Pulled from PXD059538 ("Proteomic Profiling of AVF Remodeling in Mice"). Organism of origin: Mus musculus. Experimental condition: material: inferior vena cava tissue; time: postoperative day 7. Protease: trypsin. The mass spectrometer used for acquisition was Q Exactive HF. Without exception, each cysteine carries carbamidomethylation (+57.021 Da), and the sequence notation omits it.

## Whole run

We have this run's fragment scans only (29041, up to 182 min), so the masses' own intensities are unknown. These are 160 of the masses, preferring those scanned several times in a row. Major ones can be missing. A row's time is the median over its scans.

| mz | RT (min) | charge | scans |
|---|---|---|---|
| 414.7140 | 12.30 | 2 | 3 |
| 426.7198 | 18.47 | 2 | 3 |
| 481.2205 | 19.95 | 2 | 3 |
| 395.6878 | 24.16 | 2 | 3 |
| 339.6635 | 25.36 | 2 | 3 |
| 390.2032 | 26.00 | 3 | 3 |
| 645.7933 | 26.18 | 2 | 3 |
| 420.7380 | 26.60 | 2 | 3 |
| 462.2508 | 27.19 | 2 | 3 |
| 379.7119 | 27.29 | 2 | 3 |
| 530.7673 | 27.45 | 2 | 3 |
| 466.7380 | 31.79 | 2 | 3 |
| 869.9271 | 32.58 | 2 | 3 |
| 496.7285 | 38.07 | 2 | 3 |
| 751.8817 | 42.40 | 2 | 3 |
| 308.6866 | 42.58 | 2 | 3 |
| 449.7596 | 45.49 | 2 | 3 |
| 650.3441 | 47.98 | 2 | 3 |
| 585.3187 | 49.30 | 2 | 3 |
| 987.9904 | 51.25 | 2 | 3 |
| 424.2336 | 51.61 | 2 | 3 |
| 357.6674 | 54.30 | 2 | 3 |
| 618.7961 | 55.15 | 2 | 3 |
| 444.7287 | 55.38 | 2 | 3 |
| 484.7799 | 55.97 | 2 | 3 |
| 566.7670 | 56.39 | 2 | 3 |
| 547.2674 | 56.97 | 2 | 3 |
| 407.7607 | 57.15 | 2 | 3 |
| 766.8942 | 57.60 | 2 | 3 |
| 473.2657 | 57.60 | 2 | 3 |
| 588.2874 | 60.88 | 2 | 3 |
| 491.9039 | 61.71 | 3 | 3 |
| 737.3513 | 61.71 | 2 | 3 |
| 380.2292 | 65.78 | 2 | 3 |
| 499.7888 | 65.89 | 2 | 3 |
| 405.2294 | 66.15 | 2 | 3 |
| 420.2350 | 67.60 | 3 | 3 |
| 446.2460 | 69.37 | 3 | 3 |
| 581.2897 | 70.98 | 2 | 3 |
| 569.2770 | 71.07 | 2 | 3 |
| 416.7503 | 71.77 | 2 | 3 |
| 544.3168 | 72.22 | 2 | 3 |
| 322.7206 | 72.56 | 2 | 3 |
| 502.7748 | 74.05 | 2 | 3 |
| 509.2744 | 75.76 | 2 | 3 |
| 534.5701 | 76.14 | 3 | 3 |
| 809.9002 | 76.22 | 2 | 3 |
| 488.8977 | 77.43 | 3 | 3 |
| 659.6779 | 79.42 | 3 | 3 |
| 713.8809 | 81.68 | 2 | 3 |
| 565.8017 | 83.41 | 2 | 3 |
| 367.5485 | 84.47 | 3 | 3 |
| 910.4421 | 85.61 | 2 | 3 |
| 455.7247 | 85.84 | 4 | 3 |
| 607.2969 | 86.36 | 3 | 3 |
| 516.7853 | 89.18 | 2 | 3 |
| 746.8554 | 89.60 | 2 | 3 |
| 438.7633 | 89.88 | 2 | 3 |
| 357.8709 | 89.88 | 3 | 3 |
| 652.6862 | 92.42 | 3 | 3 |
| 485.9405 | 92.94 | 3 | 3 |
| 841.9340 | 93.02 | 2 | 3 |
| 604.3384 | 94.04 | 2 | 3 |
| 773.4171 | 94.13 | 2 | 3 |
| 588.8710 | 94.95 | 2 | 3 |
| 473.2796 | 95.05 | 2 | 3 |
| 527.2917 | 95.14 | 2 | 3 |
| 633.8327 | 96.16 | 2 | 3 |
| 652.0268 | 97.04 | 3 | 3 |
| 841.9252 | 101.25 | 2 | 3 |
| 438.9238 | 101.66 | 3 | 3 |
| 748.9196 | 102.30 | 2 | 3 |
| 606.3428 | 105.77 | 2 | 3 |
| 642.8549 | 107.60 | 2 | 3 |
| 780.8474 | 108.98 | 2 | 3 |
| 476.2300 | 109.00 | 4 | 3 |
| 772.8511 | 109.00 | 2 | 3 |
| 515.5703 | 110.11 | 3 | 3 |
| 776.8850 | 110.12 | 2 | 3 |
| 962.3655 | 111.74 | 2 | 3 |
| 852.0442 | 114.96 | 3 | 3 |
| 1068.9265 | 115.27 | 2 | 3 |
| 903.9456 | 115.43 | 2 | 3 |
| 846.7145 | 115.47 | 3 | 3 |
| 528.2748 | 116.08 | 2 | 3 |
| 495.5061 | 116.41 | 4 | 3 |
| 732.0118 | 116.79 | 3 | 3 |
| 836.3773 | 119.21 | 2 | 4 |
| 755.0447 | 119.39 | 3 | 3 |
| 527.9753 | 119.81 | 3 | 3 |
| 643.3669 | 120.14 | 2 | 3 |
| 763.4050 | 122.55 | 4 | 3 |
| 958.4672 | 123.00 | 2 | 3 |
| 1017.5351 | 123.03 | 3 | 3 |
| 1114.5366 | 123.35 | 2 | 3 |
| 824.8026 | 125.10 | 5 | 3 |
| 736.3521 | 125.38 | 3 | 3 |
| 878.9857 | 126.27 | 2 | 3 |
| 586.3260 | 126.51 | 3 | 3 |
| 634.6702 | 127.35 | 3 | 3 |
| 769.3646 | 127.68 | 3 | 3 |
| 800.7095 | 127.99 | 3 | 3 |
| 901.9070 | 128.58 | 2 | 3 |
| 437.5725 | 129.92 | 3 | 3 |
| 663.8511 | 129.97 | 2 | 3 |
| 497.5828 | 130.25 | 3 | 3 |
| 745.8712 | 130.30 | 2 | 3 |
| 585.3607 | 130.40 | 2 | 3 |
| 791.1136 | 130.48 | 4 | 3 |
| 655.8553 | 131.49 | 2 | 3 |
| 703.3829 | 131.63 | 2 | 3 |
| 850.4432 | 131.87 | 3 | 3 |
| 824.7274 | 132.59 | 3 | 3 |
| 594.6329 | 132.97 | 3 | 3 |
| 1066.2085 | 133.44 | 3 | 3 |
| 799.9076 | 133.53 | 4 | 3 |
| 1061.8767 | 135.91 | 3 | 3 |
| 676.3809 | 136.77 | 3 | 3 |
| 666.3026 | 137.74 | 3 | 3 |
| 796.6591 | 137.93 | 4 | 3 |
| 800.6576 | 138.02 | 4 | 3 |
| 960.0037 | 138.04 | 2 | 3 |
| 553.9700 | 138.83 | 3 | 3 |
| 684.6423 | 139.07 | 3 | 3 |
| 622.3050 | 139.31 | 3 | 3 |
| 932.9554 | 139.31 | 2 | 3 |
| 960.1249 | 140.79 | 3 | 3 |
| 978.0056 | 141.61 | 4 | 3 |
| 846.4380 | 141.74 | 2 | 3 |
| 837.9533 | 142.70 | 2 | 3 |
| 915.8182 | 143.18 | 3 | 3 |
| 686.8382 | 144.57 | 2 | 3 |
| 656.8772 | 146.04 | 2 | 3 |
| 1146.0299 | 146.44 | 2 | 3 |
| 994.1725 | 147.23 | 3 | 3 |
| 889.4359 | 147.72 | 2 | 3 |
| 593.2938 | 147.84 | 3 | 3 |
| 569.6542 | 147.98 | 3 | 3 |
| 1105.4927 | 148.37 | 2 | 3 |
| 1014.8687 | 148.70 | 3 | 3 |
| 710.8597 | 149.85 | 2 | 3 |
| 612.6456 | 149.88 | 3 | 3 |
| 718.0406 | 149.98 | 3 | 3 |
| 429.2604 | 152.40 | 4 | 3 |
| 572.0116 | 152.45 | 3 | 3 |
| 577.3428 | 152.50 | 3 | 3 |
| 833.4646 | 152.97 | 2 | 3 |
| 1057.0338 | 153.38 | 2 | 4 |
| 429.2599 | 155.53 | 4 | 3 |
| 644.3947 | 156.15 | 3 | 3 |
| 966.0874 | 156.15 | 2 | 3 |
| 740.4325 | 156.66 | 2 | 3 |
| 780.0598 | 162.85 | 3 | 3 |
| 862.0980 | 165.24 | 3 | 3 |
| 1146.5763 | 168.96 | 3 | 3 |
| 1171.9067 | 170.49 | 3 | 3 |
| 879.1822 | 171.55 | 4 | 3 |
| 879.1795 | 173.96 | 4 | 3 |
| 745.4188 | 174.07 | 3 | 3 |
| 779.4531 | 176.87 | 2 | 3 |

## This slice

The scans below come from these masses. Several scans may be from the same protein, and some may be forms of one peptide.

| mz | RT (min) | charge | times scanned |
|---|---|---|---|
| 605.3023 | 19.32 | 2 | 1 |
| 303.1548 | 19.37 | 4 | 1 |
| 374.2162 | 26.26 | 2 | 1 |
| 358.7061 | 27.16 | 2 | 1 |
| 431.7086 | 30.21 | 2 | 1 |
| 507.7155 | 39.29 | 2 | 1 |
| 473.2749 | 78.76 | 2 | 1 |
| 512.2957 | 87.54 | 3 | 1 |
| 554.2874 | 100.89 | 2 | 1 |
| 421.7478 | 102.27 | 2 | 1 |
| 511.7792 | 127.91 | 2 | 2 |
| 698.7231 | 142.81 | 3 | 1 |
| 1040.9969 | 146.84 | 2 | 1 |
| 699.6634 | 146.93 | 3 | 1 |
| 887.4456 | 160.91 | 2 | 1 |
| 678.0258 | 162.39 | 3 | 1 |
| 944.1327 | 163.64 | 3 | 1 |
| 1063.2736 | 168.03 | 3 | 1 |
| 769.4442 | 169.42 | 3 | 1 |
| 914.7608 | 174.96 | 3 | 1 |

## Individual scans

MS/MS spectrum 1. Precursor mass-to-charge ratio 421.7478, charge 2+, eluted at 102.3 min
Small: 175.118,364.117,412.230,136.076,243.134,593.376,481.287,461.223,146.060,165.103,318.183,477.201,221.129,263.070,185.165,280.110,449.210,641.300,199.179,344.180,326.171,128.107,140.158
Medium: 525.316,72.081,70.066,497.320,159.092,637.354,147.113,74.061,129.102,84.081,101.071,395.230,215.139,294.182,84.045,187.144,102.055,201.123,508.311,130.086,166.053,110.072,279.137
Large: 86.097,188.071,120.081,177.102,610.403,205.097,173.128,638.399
Fragment ions: immonium L/I = 86.10 | immonium F = 120.08 | a2+ = 177.10 | b2+ = 205.10 | y5+ = 638.40 | y4+ = 525.32 | y1+ = 147.11 | y1-H2O+ = 129.10 | immonium K-NH3 = 84.08 | immonium Q = 101.07 | immonium Q-NH3 = 84.05 | y1-NH3+ = 130.09 | immonium H = 110.07 | y3+ = 412.23 | b3+ = 318.18
Call: GFLLHQK
Certainty: fairly confident, 95%

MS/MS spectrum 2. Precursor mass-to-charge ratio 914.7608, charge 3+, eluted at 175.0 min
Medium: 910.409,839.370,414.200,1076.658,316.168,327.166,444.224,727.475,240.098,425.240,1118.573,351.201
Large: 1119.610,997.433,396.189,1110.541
Fragment ions: y9+ = 997.43 | y10+ = 1110.54 | y8+ = 910.41 | y7+ = 839.37 | b3+ = 316.17 | y3+ = 351.20
Call: MAILQYVTESMAYMLSANMDQGFK
Certainty: fairly confident, 90%

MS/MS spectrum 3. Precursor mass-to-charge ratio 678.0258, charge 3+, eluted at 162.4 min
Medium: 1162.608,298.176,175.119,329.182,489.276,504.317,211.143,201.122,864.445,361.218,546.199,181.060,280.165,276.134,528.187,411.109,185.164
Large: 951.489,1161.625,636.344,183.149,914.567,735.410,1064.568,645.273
Fragment ions: y8+ = 951.49 | y10+ = 1161.63 | y5+ = 636.34 | internal IP-CO = 183.15 | y6+ = 735.41 | y9+ = 1064.57 | b6+ = 645.27 | internal PLS = 298.18 | y1+ = 175.12 | y4+ = 489.28 | internal IP = 211.14 | internal LS = 201.12 | y7+ = 864.45 | y3+ = 361.22 | b5+ = 546.20 | internal PLS-H2O = 280.17 | internal FQ = 276.13 | b5-H2O+ = 528.19
Call: EDDSVVLIPLSEVFQVSR
Certainty: confident, 99%

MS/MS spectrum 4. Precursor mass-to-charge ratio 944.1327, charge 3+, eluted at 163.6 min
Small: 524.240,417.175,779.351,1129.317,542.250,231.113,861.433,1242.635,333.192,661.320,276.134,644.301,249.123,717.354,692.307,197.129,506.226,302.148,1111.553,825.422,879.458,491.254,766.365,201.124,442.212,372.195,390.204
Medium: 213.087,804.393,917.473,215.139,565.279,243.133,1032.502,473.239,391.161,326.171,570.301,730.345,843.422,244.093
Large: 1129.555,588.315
Fragment ions: y10+ = 1129.56 | y5+ = 588.32 | internal PD = 213.09 | y7+ = 804.39 | y8+ = 917.47 | a2+ = 215.14 | y10++ = 565.28 | b2+ = 243.13 | y9+ = 1032.50 | b4-H2O+ = 473.24 | internal FQD = 391.16 | internal IPD = 326.17 | y5-H2O+ = 570.30 | internal QD = 244.09 | internal PDISE = 542.25 | internal FT-H2O = 231.11 | b8-H2O+ = 861.43 | y11+ = 1242.64 | y2+ = 333.19 | b6-H2O+ = 661.32 | internal FQ = 276.13 | internal FT = 249.12 | y6+ = 717.35 | y10-H2O+ = 1111.55 | b8+ = 879.46 | b4+ = 491.25 | b7+ = 766.37 | internal SI = 201.12 | internal PGTW = 442.21 | b3-H2O+ = 372.20 | b3+ = 390.20
Call: EIFTSTSIFQDAFTIPDISEPGTWK
Certainty: confident, 99%

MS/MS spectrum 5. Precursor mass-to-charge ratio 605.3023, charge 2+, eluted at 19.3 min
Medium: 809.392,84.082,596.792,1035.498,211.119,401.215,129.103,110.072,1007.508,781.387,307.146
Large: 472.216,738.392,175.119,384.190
Fragment ions: b4+ = 472.22 | y6+ = 738.39 | y1+ = 175.12 | y3-NH3+ = 384.19 | b7+ = 809.39 | parent-NH3++ = 596.79 | b9+ = 1035.50 | b2-NH3+ = 211.12 | y3+ = 401.22 | immonium H = 110.07
Call: AREDHTVPER
Certainty: fairly confident, 90%

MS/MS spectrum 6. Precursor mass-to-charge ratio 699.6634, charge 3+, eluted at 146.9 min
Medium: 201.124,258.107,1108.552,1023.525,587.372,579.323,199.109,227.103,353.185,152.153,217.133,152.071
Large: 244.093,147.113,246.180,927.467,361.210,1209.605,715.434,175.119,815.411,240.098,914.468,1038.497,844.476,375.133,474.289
Fragment ions: b2+ = 244.09 | y1+ = 147.11 | y2+ = 246.18 | y15++ = 927.47 | y3+ = 361.21 | y10+ = 1209.61 | y6+ = 715.43 | internal EQ-H2O = 240.10 | y7+ = 844.48 | y4+ = 474.29 | internal LS = 201.12 | internal EQ = 258.11 | y5+ = 587.37
Call: DQM[Oxidation]QQQLSDYEQLLDVK
Certainty: confident, 99%

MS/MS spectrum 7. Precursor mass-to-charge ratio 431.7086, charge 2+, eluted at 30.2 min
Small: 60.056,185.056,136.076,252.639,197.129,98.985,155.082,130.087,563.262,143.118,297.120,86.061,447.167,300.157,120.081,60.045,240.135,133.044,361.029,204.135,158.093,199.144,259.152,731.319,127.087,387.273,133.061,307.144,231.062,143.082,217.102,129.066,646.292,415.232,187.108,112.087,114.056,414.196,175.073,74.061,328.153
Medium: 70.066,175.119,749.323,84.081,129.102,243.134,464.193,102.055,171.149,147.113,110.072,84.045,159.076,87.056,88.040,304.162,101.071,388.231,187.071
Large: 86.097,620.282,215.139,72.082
Fragment ions: immonium L/I = 86.10 | y5+ = 620.28 | a2+ = 215.14 | immonium V = 72.08 | y1+ = 175.12 | y6+ = 749.32 | b2+ = 243.13 | y3+ = 464.19 | immonium E = 102.06 | immonium E-H2O = 84.05 | internal EG-CO = 159.08 | y2+ = 304.16 | internal EG = 187.07 | y4+ = 563.26 | y3-NH3+ = 447.17 | b3+ = 300.16 | immonium C(cam) = 133.04 | y1-NH3+ = 158.09 | y6-H2O+ = 731.32 | immonium R-NH3 = 112.09
Call: LEGVCER
Certainty: confident, 99%

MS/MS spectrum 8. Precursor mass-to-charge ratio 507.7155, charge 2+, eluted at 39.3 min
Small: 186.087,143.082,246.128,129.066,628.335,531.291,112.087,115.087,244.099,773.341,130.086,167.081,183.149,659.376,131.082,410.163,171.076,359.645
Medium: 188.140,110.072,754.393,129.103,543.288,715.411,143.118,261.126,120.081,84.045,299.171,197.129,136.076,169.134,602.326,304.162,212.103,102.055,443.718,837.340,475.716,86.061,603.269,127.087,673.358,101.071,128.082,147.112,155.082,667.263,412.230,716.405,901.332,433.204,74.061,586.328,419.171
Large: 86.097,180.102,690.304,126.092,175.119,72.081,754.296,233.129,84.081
Fragment ions: immonium L/I = 86.10 | y6-CH4SO+ = 690.30 | y1+ = 175.12 | y6+ = 754.30 | a2+ = 233.13 | b2+ = 261.13 | immonium E-H2O = 84.05 | b2-CH4SO+ = 197.13 | y2+ = 304.16 | immonium E = 102.06 | y7-CH4SO+ = 837.34 | parent-CH4SO++ = 475.72 | y5-CH4SO+ = 603.27 | y5+ = 667.26 | y7+ = 901.33 | y3+ = 433.20 | immonium R-NH3 = 112.09
Call: LM[Oxidation]SSM[Oxidation]EER
Certainty: confident, 99%

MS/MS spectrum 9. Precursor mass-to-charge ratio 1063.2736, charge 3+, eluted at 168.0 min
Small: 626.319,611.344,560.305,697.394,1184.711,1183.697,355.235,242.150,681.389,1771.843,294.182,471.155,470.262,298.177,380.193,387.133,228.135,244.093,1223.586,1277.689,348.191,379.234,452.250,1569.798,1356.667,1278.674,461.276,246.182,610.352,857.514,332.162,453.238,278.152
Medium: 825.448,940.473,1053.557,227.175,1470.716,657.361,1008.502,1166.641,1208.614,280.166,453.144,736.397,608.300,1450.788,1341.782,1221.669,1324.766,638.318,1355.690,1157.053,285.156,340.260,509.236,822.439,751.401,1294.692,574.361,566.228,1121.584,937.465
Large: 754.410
Fragment ions: y7+ = 754.41 | y8+ = 825.45 | y9+ = 940.47 | y10+ = 1053.56 | b2+ = 227.18 | y6+ = 657.36 | y11+ = 1166.64 | internal PLS-H2O = 280.17 | y7-H2O+ = 736.40 | internal PPGQEV = 608.30 | y14+ = 1450.79 | b13+ = 1341.78 | internal NLG = 285.16 | b3+ = 340.26 | internal PPGQE = 509.24 | y12+ = 1294.69 | b5+ = 574.36 | y5+ = 560.31 | y13++ = 697.39 | internal QLL = 355.24 | internal QL = 242.15 | internal QLLD = 470.26 | internal PLS = 298.18 | internal PPGQ = 380.19 | internal NL = 228.14 | internal LFS = 348.19 | internal LLFS = 461.28 | y2+ = 246.18 | internal PSVVNL = 610.35 | b8+ = 857.51 | internal FSP = 332.16
Call: LLLFSPSVVNLGTPLSVGVQLLDAPPGQEVK
Certainty: confident, 99%

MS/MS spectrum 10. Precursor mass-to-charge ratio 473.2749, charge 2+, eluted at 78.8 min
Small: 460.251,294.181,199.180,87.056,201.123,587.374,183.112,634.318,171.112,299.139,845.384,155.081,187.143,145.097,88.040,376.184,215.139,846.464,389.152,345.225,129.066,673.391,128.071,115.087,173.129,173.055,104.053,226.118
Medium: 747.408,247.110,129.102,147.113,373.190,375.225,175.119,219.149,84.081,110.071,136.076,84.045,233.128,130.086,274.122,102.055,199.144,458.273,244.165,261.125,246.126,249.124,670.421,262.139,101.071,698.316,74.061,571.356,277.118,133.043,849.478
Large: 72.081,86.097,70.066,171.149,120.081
Fragment ions: immonium V = 72.08 | immonium L/I = 86.10 | a2+ = 171.15 | y6+ = 747.41 | y1-H2O+ = 129.10 | y1+ = 147.11 | internal VCL = 373.19 | y3+ = 375.23 | immonium K-NH3 = 84.08 | y1-NH3+ = 130.09 | internal CL = 274.12 | b2+ = 199.14 | internal CL-CO = 246.13 | y2+ = 262.14 | immonium C(cam) = 133.04 | y5+ = 587.37 | immonium D = 88.04 | y7+ = 846.46
Call: VVCLVLDK
Certainty: confident, 99%

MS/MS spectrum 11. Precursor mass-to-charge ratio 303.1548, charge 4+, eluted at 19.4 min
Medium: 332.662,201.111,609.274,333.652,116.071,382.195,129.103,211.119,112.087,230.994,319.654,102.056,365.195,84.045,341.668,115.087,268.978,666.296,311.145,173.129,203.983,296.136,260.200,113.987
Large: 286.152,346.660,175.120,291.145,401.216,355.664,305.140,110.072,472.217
The same neutral mass as scan 5, at another charge and at about the same time. Shared peaks include that scan's b4+, y1+ and y3+.
Fragment ions: y2-H2O+ = 286.15 | b6-H2O++ = 346.66 | y1+ = 175.12 | y3+ = 401.22 | b6++ = 355.66 | b5++ = 305.14 | immonium H = 110.07 | b4+ = 472.22 | y3++ = 201.11 | b5+ = 609.27 | b2-NH3+ = 211.12 | immonium R-NH3 = 112.09 | immonium E = 102.06 | immonium E-H2O = 84.05 | b5-H2O++ = 296.14
Call: AREDHTVPER
Certainty: confident, 99%

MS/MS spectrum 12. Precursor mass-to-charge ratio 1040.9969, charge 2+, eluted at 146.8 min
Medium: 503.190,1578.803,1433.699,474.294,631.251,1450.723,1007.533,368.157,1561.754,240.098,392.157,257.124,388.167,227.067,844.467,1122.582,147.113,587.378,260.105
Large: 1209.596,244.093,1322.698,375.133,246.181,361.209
Relative to scan 6, the neutral mass is about 15.99 Da lighter. The peaks in common include that scan's b2+, y1+, y2+, y3+, y4+, y5+, y7+ and y10+.
Fragment ions: y10+ = 1209.60 | b2+ = 244.09 | y11+ = 1322.70 | b3+ = 375.13 | y2+ = 246.18 | y3+ = 361.21 | b4+ = 503.19 | y13+ = 1578.80 | y12-NH3+ = 1433.70 | y4+ = 474.29 | b5+ = 631.25 | y12+ = 1450.72 | y8+ = 1007.53 | y13-NH3+ = 1561.75 | internal QQ = 257.12 | internal QMQ = 388.17 | b2-NH3+ = 227.07 | y7+ = 844.47 | y9+ = 1122.58 | y1+ = 147.11 | y5+ = 587.38 | internal QM = 260.11
Call: DQMQQQLSDYEQLLDVK
Certainty: confident, 99%

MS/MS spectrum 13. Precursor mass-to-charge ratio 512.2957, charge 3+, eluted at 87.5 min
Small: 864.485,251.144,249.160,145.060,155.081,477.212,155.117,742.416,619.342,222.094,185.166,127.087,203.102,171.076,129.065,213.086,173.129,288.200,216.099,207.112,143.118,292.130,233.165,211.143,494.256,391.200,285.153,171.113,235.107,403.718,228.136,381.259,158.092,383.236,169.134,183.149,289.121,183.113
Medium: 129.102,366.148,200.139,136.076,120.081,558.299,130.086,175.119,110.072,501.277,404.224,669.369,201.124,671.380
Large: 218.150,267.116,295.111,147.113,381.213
Fragment ions: y6+ = 558.30 | y1+ = 175.12 | immonium H = 110.07 | y5+ = 501.28 | y4+ = 404.22 | y7+ = 671.38 | b9+ = 864.49 | y5++ = 251.14 | b2+ = 145.06 | y8+ = 742.42 | b3+ = 216.10 | y1-NH3+ = 158.09
Call: SGAIIHTIALGPSAAR
Certainty: fairly confident, 90%

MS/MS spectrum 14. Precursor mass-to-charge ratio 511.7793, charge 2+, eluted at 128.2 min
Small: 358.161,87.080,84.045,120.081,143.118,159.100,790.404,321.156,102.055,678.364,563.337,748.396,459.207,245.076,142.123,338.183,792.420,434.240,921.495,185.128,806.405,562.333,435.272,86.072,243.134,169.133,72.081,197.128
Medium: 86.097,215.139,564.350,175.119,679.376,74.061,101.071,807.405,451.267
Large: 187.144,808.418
Fragment ions: a2+ = 187.14 | y6+ = 808.42 | immonium L/I = 86.10 | b2+ = 215.14 | y1+ = 175.12 | a1+ = 74.06 | immonium E-H2O = 84.05 | y6-H2O+ = 790.40 | immonium E = 102.06 | y7+ = 921.50 | internal LE = 243.13 | immonium V = 72.08 | b2-H2O+ = 197.13
Call: TLYEVLER
Certainty: leaning, 80%

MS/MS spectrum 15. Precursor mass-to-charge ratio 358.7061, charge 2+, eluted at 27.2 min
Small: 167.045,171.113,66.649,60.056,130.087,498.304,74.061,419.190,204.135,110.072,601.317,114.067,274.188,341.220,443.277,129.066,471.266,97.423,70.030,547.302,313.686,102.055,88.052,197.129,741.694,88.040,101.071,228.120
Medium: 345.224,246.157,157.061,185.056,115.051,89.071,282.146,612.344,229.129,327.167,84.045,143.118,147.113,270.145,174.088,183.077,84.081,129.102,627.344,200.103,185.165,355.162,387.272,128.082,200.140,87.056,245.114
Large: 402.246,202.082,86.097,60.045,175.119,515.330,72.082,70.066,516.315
Fragment ions: y4+ = 402.25 | b2+ = 202.08 | immonium L/I = 86.10 | a1+ = 60.05 | y1+ = 175.12 | y5+ = 515.33 | immonium V = 72.08 | y3+ = 345.22 | y2+ = 246.16 | b2-NH3+ = 185.06 | y6-NH3+ = 612.34 | y2-NH3+ = 229.13 | internal LG-CO = 143.12 | a2+ = 174.09 | b4-NH3+ = 355.16 | immonium N = 87.06 | internal LG = 171.11 | y5-NH3+ = 498.30 | internal LGVA = 341.22
Call: SNLGVAR
Certainty: confident, 99%

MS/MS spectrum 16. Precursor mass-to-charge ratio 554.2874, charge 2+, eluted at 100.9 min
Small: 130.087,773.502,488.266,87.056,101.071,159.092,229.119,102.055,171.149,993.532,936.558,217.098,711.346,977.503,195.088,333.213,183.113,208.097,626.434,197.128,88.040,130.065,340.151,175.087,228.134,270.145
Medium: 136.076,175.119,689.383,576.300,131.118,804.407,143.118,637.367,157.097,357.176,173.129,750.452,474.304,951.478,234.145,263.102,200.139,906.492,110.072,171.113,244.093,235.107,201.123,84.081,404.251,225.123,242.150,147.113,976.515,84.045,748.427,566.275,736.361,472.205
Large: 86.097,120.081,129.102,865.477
Fragment ions: immonium L/I = 86.10 | immonium F = 120.08 | a2+ = 129.10 | y7+ = 689.38 | y6+ = 576.30 | y8+ = 804.41 | internal LG-CO = 143.12 | b2+ = 157.10 | y9+ = 951.48 | y2+ = 234.15 | internal FD = 263.10 | internal LG = 171.11 | internal GDA = 244.09 | internal FD-CO = 235.11 | internal DL-CO = 201.12 | immonium K-NH3 = 84.08 | y4+ = 404.25 | y1+ = 147.11 | y1-NH3+ = 130.09 | internal DL = 229.12 | y3+ = 333.21 | immonium D = 88.04
Call: GVFDLGDAVSK
Certainty: confident, 99%
Probably co-isolated: LQDLYSIVR/2 at m/z 553.81, with y1+ = 175.12 | b2+ = 242.15 | b3+ = 357.18 | y4+ = 474.30 | y5+ = 637.37 | y6+ = 750.45 | y7+ = 865.48 | y8+ = 993.53

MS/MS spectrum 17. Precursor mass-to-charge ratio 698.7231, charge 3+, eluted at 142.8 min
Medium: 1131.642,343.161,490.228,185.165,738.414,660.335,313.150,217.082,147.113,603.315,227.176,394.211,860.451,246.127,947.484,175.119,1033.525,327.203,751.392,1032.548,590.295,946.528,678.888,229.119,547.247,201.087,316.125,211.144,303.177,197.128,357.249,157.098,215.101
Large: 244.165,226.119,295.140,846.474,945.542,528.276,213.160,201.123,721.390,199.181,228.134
Fragment ions: y2+ = 244.17 | internal PQ = 226.12 | internal PQS-H2O = 295.14 | y7+ = 846.47 | y8+ = 945.54 | b5+ = 528.28 | b2+ = 213.16 | b7-NH3+ = 721.39 | internal VQ = 228.13 | y10+ = 1131.64 | internal DVQ = 343.16 | internal FDVQ = 490.23 | a2+ = 185.17 | b7+ = 738.41 | internal PQS = 313.15 | y1+ = 147.11 | b10-NH3+ = 1033.53 | b3+ = 327.20 | b10-H2O+ = 1032.55 | internal NNS = 316.13 | internal PL = 211.14 | y3+ = 357.25 | internal DV = 215.10
Call: LVNNSPLPQSVVFDVQIPK
Certainty: confident, 99%

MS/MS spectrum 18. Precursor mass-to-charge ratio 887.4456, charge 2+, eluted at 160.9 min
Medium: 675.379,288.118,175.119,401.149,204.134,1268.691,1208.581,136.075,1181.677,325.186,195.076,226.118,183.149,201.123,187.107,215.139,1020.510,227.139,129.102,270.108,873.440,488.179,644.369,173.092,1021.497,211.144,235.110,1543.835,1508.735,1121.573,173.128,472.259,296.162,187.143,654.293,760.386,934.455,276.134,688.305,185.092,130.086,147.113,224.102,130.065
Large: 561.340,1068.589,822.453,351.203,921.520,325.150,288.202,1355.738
Fragment ions: y5+ = 561.34 | y9+ = 1068.59 | y7+ = 822.45 | y3+ = 351.20 | y8+ = 921.52 | y12+ = 1355.74 | y6+ = 675.38 | b3+ = 288.12 | b4-H2O+ = 401.15 | y2+ = 204.13 | y11+ = 1268.69 | y10+ = 1181.68 | internal NPI = 325.19 | internal PI-CO = 183.15 | internal SL = 201.12 | y2-NH3+ = 187.11 | y1-H2O+ = 129.10 | b3-H2O+ = 270.11 | b5-H2O+ = 488.18 | internal PI = 211.14 | internal SL-CO = 173.13 | internal FNPI = 472.26 | b7-H2O+ = 688.31 | y1-NH3+ = 130.09 | y1+ = 147.11
Call: ETGMSSLFVFNPIFGK
Certainty: confident, 99%

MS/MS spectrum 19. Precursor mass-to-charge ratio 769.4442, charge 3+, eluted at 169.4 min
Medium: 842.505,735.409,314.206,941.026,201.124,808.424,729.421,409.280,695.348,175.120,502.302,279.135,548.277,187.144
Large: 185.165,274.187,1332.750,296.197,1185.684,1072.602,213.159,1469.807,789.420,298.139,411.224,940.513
Fragment ions: a2+ = 185.17 | y2+ = 274.19 | y11+ = 1332.75 | b3-H2O+ = 296.20 | y10+ = 1185.68 | y9+ = 1072.60 | b2+ = 213.16 | y12+ = 1469.81 | internal PEA = 298.14 | internal LPEA = 411.22 | y16++ = 940.51 | y7+ = 842.51 | y12++ = 735.41 | b3+ = 314.21 | internal VT = 201.12 | y6+ = 729.42 | b4-H2O+ = 409.28 | internal PEAIHF = 695.35 | y1+ = 175.12 | y4+ = 502.30
Call: LVTLPEAIHFLTEIQVLDVR
Certainty: confident, 99%

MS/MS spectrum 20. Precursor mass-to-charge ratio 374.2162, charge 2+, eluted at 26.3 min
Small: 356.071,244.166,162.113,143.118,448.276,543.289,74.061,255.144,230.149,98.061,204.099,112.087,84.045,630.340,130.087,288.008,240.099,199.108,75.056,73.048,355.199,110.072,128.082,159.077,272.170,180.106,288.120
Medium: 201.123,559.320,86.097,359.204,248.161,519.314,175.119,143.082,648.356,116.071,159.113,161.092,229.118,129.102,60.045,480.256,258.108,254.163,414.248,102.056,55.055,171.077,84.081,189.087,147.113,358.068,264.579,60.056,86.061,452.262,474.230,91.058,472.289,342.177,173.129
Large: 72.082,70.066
Fragment ions: immonium V = 72.08 | a2+ = 201.12 | immonium L/I = 86.10 | y2+ = 248.16 | y5+ = 519.31 | y6+ = 648.36 | b2+ = 229.12 | y1-H2O+ = 129.10 | immonium S = 60.05 | immonium E = 102.06 | immonium K-NH3 = 84.08 | y1+ = 147.11 | y4+ = 448.28 | immonium T = 74.06 | y2-H2O+ = 230.15 | immonium E-H2O = 84.05 | y6-H2O+ = 630.34 | y1-NH3+ = 130.09 | internal EAS = 288.12
Call: VEASITK
Certainty: confident, 99%

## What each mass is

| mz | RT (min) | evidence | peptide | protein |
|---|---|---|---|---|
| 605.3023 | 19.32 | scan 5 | AREDHTVPER | Itih3 |
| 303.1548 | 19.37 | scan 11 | AREDHTVPER | Itih3 |
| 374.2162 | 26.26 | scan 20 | VEASITK | C4b (or a close relative) |
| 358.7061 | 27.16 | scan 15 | SNLGVAR | Emilin1 |
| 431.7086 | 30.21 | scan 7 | LEGVCER | Emilin1 |
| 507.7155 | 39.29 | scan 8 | LM[Oxidation]SSM[Oxidation]EER | Emilin1 |
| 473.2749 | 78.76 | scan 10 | VVCLVLDK | Clca3a1 |
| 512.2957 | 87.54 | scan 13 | SGAIIHTIALGPSAAR | Clca3a1 |
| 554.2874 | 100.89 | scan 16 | GVFDLGDAVSK | C4b |
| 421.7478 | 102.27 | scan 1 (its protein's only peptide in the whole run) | GFLLHQK | Abhd15 (rests on one peptide) |
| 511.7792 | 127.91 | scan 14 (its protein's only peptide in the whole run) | TLYEVLER (uncertain) | Syne1, if the peptide is right (rests on one peptide) |
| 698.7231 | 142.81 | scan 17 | LVNNSPLPQSVVFDVQIPK | Itih2 |
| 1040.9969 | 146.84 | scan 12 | DQMQQQLSDYEQLLDVK | Lmnb1 |
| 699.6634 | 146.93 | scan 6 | DQM[Oxidation]QQQLSDYEQLLDVK | Lmnb1 |
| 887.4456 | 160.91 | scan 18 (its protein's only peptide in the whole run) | ETGMSSLFVFNPIFGK | Emc1 (rests on one peptide) |
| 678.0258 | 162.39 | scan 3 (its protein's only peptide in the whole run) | EDDSVVLIPLSEVFQVSR | Art3 (rests on one peptide) |
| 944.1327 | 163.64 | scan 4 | EIFTSTSIFQDAFTIPDISEPGTWK | C4b |
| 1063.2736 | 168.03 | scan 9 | LLLFSPSVVNLGTPLSVGVQLLDAPPGQEVK | C4b (or a close relative) |
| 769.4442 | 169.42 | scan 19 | LVTLPEAIHFLTEIQVLDVR | Flii |
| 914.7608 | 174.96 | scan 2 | MAILQYVTESMAYMLSANMDQGFK | Acadvl |

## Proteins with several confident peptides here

- Scans 4, 9, 16 and 20: 4 peptides of Complement C4-B (C4b, P01029). These scans cover residues 23-53, 188-212, 915-925 and 1164-1170 of its 1738 residues. 2 of the peptides could also come from a close relative.
- Scans 7, 8 and 15: 3 peptides of EMILIN-1 (Emilin1, Q99K41). These scans cover residues 330-337, 731-737 and 937-943 of its 1017 residues.
- Scans 10 and 13: 2 peptides of Calcium-activated chloride channel regulator 3A-1 (Clca3a1, Q9QX15). These scans cover residues 308-315 and 431-446 of its 902 residues.